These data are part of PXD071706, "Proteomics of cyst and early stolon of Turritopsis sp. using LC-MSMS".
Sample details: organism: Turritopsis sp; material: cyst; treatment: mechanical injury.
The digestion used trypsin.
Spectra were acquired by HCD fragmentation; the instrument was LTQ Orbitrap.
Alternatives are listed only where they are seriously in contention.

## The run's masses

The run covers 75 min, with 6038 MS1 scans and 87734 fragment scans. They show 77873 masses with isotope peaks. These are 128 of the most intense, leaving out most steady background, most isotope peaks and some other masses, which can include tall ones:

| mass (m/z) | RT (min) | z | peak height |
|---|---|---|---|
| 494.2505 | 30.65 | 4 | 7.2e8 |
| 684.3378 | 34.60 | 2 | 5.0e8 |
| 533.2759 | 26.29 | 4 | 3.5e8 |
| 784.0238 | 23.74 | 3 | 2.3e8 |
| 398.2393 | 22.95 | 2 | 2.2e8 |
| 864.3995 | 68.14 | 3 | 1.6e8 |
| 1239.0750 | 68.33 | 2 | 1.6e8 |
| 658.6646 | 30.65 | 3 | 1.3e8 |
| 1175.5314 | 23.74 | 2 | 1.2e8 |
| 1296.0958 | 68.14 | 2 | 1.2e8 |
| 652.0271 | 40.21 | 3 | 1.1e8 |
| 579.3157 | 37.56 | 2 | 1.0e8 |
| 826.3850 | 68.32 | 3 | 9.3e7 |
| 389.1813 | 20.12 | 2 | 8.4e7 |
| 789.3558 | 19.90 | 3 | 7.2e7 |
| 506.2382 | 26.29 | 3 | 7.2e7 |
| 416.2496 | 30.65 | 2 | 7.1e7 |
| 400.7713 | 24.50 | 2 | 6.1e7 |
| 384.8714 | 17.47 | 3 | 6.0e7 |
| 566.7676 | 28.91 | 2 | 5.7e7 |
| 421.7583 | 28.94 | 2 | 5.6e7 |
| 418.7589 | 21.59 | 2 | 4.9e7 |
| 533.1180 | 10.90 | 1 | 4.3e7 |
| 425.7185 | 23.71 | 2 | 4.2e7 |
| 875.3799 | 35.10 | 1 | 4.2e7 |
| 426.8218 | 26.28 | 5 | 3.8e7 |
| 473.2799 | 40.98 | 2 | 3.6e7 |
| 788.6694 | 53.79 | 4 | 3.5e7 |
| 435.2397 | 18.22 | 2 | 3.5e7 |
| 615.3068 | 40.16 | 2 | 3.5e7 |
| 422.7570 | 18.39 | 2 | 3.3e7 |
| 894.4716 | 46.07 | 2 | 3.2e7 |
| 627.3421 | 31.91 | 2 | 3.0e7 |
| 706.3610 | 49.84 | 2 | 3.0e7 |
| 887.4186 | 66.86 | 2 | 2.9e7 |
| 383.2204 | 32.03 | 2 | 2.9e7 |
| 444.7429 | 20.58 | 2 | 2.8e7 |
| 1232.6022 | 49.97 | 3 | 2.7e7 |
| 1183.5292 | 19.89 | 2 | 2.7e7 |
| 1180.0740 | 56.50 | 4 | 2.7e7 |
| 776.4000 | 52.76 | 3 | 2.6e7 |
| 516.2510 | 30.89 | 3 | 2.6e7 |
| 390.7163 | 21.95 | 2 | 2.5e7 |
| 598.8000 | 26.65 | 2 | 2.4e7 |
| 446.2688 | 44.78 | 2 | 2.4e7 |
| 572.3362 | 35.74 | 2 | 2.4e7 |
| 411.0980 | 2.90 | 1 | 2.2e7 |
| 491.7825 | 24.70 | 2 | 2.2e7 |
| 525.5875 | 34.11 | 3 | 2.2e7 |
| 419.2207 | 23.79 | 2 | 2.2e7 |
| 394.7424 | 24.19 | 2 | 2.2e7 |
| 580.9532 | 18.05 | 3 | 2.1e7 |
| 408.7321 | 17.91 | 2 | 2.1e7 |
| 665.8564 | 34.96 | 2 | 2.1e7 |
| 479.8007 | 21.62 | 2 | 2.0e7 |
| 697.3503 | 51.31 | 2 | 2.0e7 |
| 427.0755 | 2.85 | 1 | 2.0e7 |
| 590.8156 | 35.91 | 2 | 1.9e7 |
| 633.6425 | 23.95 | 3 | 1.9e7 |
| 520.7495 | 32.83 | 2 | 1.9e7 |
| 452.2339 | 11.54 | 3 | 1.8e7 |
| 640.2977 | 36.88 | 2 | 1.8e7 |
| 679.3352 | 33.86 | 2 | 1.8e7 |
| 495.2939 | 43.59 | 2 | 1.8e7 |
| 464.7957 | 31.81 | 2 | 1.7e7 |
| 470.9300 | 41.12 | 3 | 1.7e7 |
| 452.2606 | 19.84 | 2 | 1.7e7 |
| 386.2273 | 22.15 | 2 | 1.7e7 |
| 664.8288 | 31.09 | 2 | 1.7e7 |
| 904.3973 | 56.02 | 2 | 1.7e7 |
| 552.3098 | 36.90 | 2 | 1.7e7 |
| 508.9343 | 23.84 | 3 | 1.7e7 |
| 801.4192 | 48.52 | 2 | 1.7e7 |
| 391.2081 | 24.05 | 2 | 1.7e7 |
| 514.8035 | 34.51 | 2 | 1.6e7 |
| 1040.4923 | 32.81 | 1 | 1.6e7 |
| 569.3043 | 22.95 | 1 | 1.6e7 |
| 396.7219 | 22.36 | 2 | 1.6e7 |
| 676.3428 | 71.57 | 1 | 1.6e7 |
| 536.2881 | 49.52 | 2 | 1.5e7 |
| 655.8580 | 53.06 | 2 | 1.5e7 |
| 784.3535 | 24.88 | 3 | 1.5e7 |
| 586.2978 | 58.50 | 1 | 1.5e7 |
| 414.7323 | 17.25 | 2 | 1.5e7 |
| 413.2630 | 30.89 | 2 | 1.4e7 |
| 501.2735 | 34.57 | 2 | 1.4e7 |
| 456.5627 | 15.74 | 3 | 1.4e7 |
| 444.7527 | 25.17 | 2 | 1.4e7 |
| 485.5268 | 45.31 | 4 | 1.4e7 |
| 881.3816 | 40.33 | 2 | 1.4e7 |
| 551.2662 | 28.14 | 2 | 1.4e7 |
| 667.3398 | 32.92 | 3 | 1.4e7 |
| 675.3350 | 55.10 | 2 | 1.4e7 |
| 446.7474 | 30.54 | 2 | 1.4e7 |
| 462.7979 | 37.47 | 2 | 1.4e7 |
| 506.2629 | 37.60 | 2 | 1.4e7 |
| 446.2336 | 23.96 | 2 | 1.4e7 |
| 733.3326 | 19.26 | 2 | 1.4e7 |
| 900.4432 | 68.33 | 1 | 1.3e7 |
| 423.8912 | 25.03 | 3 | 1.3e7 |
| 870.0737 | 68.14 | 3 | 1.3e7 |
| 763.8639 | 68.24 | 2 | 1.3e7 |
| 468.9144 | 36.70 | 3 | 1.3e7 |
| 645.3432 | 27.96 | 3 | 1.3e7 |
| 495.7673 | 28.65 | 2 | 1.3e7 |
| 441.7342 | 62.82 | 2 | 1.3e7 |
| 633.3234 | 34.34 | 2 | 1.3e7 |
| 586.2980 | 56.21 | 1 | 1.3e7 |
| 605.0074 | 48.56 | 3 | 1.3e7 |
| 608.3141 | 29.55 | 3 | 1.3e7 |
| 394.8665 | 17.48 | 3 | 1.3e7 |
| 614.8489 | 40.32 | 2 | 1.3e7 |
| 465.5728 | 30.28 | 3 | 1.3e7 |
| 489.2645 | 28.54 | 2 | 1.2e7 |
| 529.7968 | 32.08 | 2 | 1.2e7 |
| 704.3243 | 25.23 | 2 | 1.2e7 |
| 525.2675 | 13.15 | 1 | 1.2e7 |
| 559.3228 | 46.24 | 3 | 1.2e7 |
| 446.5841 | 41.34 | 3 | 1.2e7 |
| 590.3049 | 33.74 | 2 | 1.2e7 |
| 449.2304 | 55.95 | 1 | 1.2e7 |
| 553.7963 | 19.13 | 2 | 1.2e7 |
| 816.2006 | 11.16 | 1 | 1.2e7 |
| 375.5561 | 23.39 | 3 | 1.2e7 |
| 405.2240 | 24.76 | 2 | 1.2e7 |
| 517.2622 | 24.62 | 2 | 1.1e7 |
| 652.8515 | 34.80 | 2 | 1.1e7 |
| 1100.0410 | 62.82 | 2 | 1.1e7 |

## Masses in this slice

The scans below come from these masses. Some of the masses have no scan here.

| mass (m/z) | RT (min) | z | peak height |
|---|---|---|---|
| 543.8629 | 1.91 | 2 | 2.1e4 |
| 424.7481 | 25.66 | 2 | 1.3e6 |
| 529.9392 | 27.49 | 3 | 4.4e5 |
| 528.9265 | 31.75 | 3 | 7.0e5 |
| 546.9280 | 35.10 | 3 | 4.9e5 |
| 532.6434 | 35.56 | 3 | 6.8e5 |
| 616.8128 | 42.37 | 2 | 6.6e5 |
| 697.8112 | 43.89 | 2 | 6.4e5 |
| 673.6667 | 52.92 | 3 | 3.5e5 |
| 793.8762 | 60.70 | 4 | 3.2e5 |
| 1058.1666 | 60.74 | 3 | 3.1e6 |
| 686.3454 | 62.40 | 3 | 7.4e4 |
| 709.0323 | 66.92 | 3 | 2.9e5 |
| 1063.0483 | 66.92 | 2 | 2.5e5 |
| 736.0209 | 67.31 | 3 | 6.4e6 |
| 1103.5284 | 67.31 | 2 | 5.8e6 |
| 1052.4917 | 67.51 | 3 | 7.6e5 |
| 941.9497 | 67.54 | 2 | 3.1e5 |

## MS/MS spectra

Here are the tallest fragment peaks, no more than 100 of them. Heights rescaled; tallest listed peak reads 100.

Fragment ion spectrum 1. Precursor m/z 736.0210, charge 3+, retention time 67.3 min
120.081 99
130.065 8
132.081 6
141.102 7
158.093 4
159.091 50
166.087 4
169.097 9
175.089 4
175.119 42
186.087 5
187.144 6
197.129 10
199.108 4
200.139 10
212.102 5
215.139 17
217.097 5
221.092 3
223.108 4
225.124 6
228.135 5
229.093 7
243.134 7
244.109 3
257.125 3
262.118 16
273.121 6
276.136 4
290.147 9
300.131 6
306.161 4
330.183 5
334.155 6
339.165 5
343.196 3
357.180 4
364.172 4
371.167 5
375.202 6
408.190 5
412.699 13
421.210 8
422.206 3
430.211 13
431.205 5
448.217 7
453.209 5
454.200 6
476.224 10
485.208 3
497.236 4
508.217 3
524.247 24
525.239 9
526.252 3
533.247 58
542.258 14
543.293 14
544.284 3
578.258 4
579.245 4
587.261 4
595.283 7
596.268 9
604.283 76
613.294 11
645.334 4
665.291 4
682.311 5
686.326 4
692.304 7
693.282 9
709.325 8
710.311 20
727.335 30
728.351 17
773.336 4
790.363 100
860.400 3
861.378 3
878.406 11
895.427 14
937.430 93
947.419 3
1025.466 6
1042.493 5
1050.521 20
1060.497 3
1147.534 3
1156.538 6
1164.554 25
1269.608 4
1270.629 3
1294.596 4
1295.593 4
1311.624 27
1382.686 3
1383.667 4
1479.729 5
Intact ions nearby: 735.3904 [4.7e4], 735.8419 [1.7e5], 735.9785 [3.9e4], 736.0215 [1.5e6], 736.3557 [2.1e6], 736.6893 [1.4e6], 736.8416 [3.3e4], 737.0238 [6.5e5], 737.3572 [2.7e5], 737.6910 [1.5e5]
Explained peaks: 175.119 = y1 +R, 290.147 = y2 +D, 476.224 = y3 +W, 533.247 = y4 +G, 604.283 = y5 +A, 790.363 = y6 +W, 937.430 = y7 +F, 1050.521 = y8 +L, 1164.554 = y9 +N, 1311.624 = y10 +F, 1479.729 = y12 +PA, 243.134 = b2 +EL, 357.180 = b3 +N, 542.258 = b5 +NA, 613.294 = b6 +A, 727.335 = b7 +N, 895.427 = b9 +PA, 1042.493 = b10 +F, 1156.538 = b11 +N, 1269.608 = b12 +L, 158.093 = y1-17, 273.121 = y2-17, 587.261 = y5-17, 773.336 = y6-17, 1147.534 = y9-17, 1294.596 = y10-17, 225.124 = b2-18, 339.165 = b3-18, 453.209 = b4-18, 454.200 = b4-17, 524.247 = b5-18, 595.283 = b6-18, 596.268 = b6-17, 709.325 = b7-18, 710.311 = b7-17, 878.406 = b9-17, 1025.466 = b10-17, 215.139 = a2, 141.102 = internal-PA-28, 169.097 = internal-PA, 186.087 = internal-NA, 200.139 = internal-LN-28, 212.102 = internal-NP, 228.135 = internal-LN, 229.093 = internal-NN, 244.109 = internal-GW, 257.125 = internal-NAA, 262.118 = internal-FN, 300.131 = internal-NNA, 306.161 = internal-FW-28, 334.155 = internal-FW, 371.167 = internal-NNAA, 375.202 = internal-FNL, 430.211 = internal-NPAF, 543.293 = internal-PAFNL, 120.081 = imm. F, 159.091 = imm. W, 1295.593 = y10-17+i
Call: ELNNAANPAFNLFWAGWDR
Confidence: 0.99

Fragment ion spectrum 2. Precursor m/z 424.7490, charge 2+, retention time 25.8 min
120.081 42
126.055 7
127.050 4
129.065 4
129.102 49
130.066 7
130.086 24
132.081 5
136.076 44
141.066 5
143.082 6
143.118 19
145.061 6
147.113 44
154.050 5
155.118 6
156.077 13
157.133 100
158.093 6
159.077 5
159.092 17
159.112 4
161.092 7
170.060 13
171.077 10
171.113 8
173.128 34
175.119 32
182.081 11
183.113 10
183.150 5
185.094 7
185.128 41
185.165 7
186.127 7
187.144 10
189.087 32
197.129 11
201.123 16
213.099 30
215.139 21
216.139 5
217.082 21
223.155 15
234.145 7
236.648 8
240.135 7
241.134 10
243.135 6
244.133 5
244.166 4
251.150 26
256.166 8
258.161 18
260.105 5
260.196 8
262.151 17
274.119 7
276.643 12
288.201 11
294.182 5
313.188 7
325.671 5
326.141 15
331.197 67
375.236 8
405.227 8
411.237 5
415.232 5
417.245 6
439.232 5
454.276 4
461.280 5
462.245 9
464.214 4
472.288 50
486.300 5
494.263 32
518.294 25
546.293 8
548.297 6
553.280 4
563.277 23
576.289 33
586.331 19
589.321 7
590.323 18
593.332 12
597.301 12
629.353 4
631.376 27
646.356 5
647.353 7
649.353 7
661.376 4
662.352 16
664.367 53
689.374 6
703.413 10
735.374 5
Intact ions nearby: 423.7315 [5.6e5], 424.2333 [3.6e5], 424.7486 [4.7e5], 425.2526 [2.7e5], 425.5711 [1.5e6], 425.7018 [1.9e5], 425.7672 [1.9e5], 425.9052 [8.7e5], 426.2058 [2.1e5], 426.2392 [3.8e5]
Explained peaks: 147.113 = y1 +K, 234.145 = y2 +S, 331.197 = y3 +P, 494.263 = y4 +Y, 593.332 = y5 +V, 664.367 = y6 +A, 185.128 = b2 +AL, 256.166 = b3 +A, 518.294 = b5 +VY, 129.102 = y1-18, 130.086 = y1-17, 313.188 = y3-18, 646.356 = y6-18, 157.133 = a2, 136.076 = imm. Y
Call: ALAVYPSK
Confidence: 0.99

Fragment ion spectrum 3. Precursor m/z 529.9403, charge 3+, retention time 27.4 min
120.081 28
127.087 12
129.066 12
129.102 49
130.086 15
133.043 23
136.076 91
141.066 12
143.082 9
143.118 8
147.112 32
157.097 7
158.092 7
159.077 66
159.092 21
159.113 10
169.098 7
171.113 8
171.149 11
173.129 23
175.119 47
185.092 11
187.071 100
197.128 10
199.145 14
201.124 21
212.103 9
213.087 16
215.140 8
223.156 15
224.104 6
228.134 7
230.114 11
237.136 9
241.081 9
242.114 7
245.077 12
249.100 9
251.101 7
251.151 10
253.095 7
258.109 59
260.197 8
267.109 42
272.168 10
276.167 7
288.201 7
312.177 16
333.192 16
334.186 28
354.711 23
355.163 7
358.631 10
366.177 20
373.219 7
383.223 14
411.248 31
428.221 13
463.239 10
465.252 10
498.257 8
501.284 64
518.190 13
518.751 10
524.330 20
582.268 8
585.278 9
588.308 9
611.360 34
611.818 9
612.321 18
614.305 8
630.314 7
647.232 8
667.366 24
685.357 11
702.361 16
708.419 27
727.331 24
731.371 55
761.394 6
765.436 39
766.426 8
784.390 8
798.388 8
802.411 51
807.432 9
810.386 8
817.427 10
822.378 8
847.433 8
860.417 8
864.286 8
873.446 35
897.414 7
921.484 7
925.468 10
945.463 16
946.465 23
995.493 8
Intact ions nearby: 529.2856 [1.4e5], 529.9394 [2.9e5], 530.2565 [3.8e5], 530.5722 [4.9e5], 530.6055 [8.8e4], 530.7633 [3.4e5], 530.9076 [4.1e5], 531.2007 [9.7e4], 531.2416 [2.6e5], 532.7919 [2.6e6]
Explained peaks: 175.119 = y1 +R, 667.366 = y6, 334.186 = y6^2, 766.426 = y7 +V, 995.493 = y9 +ND, 498.257 = y9^2, 611.818 = y11^2 +VQ, 267.109 = b2 +[Acetyl]-SH, 366.177 = b3 +V, 465.252 = b4 +V, 822.378 = b7 +QND, 158.092 = y1-17, 249.100 = b2-18
Call: [Acetyl]-SHVVQNDVHGLGQR
Confidence: 0.90

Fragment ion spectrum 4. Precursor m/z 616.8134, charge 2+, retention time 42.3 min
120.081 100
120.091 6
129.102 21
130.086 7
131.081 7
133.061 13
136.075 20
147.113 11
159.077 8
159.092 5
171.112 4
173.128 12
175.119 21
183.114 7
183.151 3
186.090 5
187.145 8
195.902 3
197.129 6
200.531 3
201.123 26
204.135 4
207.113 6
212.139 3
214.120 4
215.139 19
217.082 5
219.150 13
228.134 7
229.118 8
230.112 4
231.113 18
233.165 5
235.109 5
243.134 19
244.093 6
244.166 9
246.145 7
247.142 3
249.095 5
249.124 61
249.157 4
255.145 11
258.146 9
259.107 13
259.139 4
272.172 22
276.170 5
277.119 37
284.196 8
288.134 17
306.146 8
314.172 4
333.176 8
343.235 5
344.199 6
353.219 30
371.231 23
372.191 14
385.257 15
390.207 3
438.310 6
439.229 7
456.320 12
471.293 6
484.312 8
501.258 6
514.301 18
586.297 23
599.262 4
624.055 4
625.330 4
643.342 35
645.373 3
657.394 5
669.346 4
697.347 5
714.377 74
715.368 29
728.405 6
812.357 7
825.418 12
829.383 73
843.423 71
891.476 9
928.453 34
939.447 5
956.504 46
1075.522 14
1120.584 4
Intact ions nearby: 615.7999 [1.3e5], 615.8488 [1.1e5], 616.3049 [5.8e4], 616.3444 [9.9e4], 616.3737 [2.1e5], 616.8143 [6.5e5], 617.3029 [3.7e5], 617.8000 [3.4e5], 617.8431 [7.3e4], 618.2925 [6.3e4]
Explained peaks: 175.119 = y1 +R, 272.172 = y2 +P, 385.257 = y3 +L, 514.301 = y4 +E, 643.342 = y5 +E, 714.377 = y6 +A, 843.423 = y7 +E, 956.504 = y8 +L, 277.119 = b2 +EF, 390.207 = b3 +L, 255.145 = y2-17, 625.330 = y5-18, 697.347 = y6-17, 825.418 = y7-18, 259.107 = b2-18, 372.191 = b3-18, 249.124 = a2, 215.139 = internal-LE-28, 243.134 = internal-LE, 314.172 = internal-LEA, 120.081 = imm. F
Call: EFLEAEELPR
Confidence: 0.99

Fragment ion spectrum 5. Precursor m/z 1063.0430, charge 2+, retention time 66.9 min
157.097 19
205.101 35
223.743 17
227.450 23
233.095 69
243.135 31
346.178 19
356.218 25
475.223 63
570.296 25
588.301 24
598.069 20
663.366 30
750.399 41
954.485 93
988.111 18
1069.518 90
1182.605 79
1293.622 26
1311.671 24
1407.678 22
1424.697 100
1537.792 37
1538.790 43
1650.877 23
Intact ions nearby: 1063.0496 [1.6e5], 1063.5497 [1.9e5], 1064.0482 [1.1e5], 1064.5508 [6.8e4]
Explained peaks: 663.366 = y6, 750.399 = y7 +S, 954.485 = y9 +GF, 1069.518 = y10 +D, 1182.605 = y11 +L, 1424.697 = y13 +NQ, 1537.792 = y14 +L, 1650.877 = y15 +L, 233.095 = b2 +TM, 346.178 = b3 +L, 475.223 = b4 +E, 588.301 = b5 +L, 1293.622 = y12-17, 1407.678 = y13-17, 570.296 = b5-18, 205.101 = a2, 243.135 = internal-LE, 356.218 = internal-LEL, 1538.790 = y14+i
Call: TMLELLNQLDGFSSTSQIK
Confidence: 0.99

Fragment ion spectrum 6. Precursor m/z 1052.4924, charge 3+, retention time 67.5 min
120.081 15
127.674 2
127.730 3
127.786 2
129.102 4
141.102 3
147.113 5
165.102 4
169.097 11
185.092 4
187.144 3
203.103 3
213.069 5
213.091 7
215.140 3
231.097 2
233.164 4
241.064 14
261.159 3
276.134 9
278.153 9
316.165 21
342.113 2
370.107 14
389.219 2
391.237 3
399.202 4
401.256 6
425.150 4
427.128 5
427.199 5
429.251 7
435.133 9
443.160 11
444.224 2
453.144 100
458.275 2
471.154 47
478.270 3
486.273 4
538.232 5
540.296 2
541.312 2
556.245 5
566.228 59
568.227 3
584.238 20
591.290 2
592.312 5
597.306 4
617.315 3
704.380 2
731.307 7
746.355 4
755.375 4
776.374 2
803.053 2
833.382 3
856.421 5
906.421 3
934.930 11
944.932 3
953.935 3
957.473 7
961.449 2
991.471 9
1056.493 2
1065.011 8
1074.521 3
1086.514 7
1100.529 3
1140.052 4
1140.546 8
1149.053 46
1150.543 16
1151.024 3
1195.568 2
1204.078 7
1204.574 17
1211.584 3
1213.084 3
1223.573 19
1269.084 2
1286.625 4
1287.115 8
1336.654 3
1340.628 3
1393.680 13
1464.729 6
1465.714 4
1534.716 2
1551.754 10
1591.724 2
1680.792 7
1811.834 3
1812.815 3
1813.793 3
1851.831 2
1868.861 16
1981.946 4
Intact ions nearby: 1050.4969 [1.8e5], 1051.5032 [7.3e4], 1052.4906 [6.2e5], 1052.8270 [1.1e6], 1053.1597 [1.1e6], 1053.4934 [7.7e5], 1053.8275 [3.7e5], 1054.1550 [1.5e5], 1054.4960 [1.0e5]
Explained peaks: 147.113 = y1 +K, 278.153 = y2 +M, 391.237 = y3 +I, 478.270 = y4 +S, 592.312 = y5 +N, 755.375 = y6 +Y, 856.421 = y7 +T, 957.473 = y8 +T, 1086.514 = y9 +E, 1223.573 = y10 +H, 1336.654 = y11 +I, 1393.680 = y12 +G, 1811.834 = y16, 906.421 = y16^2, 1868.861 = y17 +G, 934.930 = y17^2, 241.064 = b2 +C[Pyro-carbamidomethyl]P, 370.107 = b3 +E, 129.102 = y1-18, 1851.831 = y17-17, 213.069 = a2, 342.113 = a3, 389.219 = internal-LFQ, 486.273 = internal-LFQP, 120.081 = imm. F
Call: C[Pyro-carbamidomethyl]PEVLFQPSFVGM[Oxidation]EAAGIHETTYNSIMK
Confidence: 0.75
Also possible: another sequence or form (confidence 0.25)

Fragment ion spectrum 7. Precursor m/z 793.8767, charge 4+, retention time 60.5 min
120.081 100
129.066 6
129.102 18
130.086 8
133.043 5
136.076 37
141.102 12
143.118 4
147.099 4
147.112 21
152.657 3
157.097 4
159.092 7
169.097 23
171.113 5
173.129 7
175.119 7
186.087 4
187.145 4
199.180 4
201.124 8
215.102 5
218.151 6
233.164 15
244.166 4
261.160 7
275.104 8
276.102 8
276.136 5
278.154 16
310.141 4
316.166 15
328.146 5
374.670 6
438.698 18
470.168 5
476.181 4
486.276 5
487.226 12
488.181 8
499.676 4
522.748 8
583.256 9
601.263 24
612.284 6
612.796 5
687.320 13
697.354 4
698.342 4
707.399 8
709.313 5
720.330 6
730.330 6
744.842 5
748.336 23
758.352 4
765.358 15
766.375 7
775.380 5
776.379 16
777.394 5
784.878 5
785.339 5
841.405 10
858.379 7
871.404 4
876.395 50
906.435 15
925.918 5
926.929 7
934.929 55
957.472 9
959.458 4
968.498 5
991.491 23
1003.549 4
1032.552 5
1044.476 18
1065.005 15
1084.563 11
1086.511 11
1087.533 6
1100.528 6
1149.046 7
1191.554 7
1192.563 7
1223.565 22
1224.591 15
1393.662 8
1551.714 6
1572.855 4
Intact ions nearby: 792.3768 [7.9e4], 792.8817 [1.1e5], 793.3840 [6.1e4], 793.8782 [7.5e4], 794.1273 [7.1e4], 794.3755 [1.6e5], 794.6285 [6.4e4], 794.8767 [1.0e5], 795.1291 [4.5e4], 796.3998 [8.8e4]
Explained peaks: 147.112 = y1 +K, 278.154 = y2 +M, 957.472 = y8, 1086.511 = y9 +E, 1223.565 = y10 +H, 612.284 = y10^2, 1393.662 = y12 +GI, 697.354 = y12^2, 906.435 = y16^2, 934.929 = y17^2 +G, 129.102 = y1-18, 130.086 = y1-17, 925.918 = y17-18^2, 133.043 = a1, 120.081 = imm. F, 136.076 = imm. Y
Call: C[Carbamidomethyl]PEVLFQPSFVGM[Oxidation]EAAGIHETTYNSIMK
Confidence: 0.90

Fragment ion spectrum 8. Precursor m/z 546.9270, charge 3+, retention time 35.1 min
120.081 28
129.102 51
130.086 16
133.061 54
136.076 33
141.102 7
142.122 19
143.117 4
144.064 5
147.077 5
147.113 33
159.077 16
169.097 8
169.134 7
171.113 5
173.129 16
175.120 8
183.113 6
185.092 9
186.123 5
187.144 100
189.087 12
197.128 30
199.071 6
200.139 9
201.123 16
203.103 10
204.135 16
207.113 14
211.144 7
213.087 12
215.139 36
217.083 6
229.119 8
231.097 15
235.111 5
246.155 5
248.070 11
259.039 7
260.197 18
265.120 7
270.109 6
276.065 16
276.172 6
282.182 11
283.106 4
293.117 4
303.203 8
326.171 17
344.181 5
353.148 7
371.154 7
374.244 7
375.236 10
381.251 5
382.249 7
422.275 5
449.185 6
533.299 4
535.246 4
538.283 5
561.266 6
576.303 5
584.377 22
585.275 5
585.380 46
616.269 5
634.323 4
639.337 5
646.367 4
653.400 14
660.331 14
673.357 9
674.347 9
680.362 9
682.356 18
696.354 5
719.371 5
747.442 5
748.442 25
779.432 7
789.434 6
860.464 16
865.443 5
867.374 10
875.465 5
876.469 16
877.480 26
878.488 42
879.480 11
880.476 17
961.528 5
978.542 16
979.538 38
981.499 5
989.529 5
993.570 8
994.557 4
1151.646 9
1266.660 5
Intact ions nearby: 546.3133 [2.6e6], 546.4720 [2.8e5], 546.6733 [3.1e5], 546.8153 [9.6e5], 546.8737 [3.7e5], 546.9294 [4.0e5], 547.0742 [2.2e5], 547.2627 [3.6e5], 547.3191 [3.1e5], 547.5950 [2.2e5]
Explained peaks: 147.113 = y1 +K, 422.275 = y3 +FK, 680.362 = y5 +EE, 779.432 = y6 +V, 880.476 = y7 +T, 993.570 = y8 +L, 1151.646 = y10 +GT, 1266.660 = y11 +D, 682.356 = y12^2 +P, 276.065 = b2 +DC[Carbamidomethyl], 129.102 = y1-18, 130.086 = y1-17, 673.357 = y12-18^2, 248.070 = a2, 120.081 = imm. F
Call: DC[Carbamidomethyl]PDGTLTVEEFKK
Confidence: 0.99

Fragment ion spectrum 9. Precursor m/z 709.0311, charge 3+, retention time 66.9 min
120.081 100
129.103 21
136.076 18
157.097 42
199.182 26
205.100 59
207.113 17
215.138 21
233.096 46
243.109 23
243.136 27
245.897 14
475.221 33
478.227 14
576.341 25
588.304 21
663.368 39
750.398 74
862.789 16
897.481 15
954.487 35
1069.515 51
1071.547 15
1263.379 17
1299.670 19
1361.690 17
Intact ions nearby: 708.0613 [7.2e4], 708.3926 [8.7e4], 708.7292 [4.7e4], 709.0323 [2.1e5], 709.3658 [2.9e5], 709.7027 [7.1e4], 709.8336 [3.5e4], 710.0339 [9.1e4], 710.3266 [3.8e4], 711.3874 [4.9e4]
Same neutral mass as scan 5, in a different charge state and at about the same time. Recurring here: scan 5's b2, b4, b5, y6, y7, y9 and y10.
Explained peaks: 576.341 = y5, 663.368 = y6 +S, 750.398 = y7 +S, 954.487 = y9 +GF, 1069.515 = y10 +D, 233.096 = b2 +TM, 475.221 = b4 +LE, 588.304 = b5 +L, 129.103 = y1-18, 205.100 = a2, 243.109 = internal-NQ, 120.081 = imm. F
Call: TMLELLNQLDGFSSTSQIK
Confidence: 0.99

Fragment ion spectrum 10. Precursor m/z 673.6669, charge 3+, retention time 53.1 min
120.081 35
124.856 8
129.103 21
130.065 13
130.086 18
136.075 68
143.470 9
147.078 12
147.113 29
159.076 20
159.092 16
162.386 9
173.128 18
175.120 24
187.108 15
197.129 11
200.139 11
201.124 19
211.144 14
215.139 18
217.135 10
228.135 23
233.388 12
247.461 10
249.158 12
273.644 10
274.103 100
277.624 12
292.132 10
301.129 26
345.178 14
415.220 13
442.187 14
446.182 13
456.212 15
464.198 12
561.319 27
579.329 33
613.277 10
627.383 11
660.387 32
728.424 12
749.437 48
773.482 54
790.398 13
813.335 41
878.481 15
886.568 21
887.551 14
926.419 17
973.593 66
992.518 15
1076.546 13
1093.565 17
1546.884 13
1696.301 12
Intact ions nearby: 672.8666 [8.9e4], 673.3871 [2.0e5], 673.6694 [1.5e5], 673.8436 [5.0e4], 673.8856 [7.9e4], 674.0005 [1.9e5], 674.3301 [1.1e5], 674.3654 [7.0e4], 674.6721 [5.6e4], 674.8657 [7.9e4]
Explained peaks: 175.120 = y1 +R, 579.329 = y4 +QYL, 749.437 = y6 +GI, 878.481 = y7 +E, 992.518 = y8 +N, 1093.565 = y9 +T, 301.129 = b2 +HY, 464.198 = b3 +Y, 813.335 = b5 +WY, 926.419 = b6 +L, 561.319 = y4-18, 1076.546 = y9-17, 446.182 = b3-18, 136.075 = imm. Y, 159.092 = imm. W
Call: HYYWYLTNEGIQYLR
Confidence: 0.99

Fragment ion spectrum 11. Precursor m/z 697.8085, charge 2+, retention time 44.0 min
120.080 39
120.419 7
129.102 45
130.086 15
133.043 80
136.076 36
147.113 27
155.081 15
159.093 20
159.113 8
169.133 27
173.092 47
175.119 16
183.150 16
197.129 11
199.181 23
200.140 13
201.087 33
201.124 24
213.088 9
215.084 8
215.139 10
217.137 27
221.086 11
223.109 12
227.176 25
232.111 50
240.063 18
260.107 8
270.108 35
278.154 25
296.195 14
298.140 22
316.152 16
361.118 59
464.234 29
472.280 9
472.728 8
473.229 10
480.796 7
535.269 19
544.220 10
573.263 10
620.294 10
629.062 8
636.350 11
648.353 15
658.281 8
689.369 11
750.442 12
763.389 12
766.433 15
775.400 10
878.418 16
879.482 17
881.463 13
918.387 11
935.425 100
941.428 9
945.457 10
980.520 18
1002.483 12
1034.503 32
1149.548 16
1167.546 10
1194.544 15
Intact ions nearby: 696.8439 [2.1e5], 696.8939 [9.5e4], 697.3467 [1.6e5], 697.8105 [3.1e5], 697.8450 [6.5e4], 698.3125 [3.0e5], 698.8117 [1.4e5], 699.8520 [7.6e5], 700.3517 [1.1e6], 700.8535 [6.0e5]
Explained peaks: 147.113 = y1 +K, 278.154 = y2 +M, 464.234 = y3 +W, 535.269 = y4 +A, 648.353 = y5 +I, 763.389 = y6 +D, 878.418 = y7 +D, 935.425 = y8 +G, 1034.503 = y9 +V, 1194.544 = y10 +C[Carbamidomethyl], 201.087 = b2 +AE, 361.118 = b3 +C[Carbamidomethyl], 129.102 = y1-18, 130.086 = y1-17, 173.092 = a2, 133.043 = imm. C(cam), 159.093 = imm. W
Call: AEC[Carbamidomethyl]VGDDIAWMK
Confidence: 0.99

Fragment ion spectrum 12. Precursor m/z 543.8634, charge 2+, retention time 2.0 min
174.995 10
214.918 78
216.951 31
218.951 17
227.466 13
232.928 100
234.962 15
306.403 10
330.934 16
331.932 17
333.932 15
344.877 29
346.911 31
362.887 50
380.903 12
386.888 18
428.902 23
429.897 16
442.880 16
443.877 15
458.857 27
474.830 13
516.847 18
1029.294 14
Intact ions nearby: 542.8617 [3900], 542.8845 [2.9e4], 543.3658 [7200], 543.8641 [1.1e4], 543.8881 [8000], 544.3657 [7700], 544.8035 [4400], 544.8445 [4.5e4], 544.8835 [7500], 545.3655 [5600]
Explained peaks: no ion series assigned
Call: none found

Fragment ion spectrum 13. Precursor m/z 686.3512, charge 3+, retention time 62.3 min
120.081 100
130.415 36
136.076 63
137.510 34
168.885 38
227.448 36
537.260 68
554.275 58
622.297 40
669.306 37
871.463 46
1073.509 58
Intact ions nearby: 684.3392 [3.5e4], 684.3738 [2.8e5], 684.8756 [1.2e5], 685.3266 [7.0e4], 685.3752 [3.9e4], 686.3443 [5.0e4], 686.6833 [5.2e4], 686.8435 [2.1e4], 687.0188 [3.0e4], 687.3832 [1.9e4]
Explained peaks: no ion series assigned
Call: no peptide assigned

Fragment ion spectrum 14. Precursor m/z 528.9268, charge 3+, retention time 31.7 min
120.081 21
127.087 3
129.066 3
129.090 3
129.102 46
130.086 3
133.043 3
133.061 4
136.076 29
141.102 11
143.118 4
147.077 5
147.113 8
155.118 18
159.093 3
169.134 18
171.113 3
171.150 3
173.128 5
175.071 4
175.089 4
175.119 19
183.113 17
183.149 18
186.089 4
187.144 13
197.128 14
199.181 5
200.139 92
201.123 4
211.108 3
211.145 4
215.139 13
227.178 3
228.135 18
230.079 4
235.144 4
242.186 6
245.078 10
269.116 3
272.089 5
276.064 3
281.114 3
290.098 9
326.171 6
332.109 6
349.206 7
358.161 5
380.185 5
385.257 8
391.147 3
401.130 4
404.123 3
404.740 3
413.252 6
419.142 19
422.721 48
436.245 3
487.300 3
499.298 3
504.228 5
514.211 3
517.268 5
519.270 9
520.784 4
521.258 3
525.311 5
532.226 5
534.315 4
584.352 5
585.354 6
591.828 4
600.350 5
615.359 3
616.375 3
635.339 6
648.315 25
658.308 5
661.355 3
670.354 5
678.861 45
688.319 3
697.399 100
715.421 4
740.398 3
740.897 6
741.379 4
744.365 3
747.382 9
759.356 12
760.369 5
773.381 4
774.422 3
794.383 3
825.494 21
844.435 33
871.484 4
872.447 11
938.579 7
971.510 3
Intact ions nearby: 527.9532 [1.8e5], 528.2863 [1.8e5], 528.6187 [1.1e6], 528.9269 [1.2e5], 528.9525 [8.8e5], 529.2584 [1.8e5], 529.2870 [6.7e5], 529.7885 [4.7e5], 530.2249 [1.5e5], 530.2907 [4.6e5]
Explained peaks: 175.119 = y1 +R, 521.258 = y4 +SMQ, 658.308 = y5 +H, 759.356 = y6 +T, 380.185 = y6^2, 872.447 = y7 +I, 971.510 = y8 +V, 744.365 = y12^2, 211.145 = b2 +PI, 326.171 = b3 +D, 504.228 = y4-17, 183.149 = a2, 133.043 = imm. C(cam)
Call: PIDC[Carbamidomethyl]QVITHSMQR
Confidence: 0.90

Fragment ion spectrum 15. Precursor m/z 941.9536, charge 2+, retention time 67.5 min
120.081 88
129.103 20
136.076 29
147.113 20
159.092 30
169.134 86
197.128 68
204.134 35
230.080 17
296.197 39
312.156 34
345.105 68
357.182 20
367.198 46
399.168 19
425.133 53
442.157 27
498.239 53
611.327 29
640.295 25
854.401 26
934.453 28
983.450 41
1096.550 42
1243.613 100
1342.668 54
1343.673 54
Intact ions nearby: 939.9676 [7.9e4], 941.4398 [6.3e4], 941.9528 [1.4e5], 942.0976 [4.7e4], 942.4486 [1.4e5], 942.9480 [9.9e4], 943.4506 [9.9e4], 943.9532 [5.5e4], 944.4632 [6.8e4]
Explained peaks: 147.113 = y1 +K, 204.134 = y2 +G, 367.198 = y3 +Y, 498.239 = y4 +M, 611.327 = y5 +I, 854.401 = y7 +NE, 983.450 = y8 +E, 1096.550 = y9 +L, 1243.613 = y10 +F, 1342.668 = y11 +V, 230.080 = b2 +DN, 345.105 = b3 +D, 442.157 = b4 +P, 640.295 = b6 +VV, 129.103 = y1-18, 425.133 = b4-17, 169.134 = internal-PV-28, 197.128 = internal-PV, 296.197 = internal-PVV, 312.156 = internal-DPV, 120.081 = imm. F, 136.076 = imm. Y, 1343.673 = y11+i
Call: DNDPVVFLENEIMYGK
Confidence: 0.99

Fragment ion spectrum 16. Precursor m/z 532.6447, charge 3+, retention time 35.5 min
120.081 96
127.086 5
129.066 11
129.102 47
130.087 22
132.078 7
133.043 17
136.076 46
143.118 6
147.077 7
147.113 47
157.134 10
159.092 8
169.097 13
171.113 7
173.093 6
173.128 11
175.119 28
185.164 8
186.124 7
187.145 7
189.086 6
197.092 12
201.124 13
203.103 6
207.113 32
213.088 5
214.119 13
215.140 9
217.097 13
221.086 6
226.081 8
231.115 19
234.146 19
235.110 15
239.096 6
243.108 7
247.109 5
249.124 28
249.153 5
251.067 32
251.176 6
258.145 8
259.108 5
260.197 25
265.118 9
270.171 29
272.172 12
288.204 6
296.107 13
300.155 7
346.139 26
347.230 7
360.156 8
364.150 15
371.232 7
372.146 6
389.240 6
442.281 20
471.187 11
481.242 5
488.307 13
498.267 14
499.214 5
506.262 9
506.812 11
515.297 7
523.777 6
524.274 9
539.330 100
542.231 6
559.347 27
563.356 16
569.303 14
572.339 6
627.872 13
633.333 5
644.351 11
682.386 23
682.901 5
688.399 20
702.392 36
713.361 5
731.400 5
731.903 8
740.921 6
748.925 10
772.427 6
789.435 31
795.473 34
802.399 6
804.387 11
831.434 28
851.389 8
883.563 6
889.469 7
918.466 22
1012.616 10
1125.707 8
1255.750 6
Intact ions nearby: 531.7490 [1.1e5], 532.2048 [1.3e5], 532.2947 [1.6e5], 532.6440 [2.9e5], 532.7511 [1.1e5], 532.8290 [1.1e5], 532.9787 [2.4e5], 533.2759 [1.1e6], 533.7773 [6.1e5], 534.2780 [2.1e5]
Explained peaks: 147.113 = y1 +K, 234.146 = y2 +S, 347.230 = y3 +I, 883.563 = y8, 442.281 = y8^2, 1012.616 = y9 +E, 506.812 = y9^2, 1125.707 = y10 +I, 563.356 = y10^2, 627.872 = y11^2 +E, 748.925 = y13^2 +NQ, 214.119 = b2 +VN, 129.102 = y1-18, 130.087 = y1-17, 682.901 = y12-18^2, 197.092 = b2-17, 186.124 = a2
Call: VNQEIEIRPGIISK
Confidence: 0.99

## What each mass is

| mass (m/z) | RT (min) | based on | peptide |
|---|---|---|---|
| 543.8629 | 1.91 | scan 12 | unknown |
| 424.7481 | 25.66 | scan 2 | ALAVYPSK |
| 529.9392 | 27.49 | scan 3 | [Acetyl]-SHVVQNDVHGLGQR |
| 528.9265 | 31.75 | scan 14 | PIDC[Carbamidomethyl]QVITHSMQR |
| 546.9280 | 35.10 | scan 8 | DC[Carbamidomethyl]PDGTLTVEEFKK |
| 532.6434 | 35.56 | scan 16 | VNQEIEIRPGIISK |
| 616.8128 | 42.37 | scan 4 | EFLEAEELPR |
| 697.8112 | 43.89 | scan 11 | AEC[Carbamidomethyl]VGDDIAWMK |
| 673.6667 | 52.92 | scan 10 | HYYWYLTNEGIQYLR |
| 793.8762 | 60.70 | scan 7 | C[Carbamidomethyl]PEVLFQPSFVGM[Oxidation]EAAGIHETTYNSIMK |
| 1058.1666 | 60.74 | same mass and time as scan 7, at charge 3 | C[Carbamidomethyl]PEVLFQPSFVGM[Oxidation]EAAGIHETTYNSIMK |
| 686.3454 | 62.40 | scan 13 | unknown |
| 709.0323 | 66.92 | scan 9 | TMLELLNQLDGFSSTSQIK |
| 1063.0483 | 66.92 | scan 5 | TMLELLNQLDGFSSTSQIK |
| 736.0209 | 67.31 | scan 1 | ELNNAANPAFNLFWAGWDR |
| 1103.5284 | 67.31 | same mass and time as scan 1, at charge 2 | ELNNAANPAFNLFWAGWDR |
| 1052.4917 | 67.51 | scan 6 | C[Pyro-carbamidomethyl]PEVLFQPSFVGM[Oxidation]EAAGIHETTYNSIMK (uncertain) |
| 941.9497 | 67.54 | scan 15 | DNDPVVFLENEIMYGK |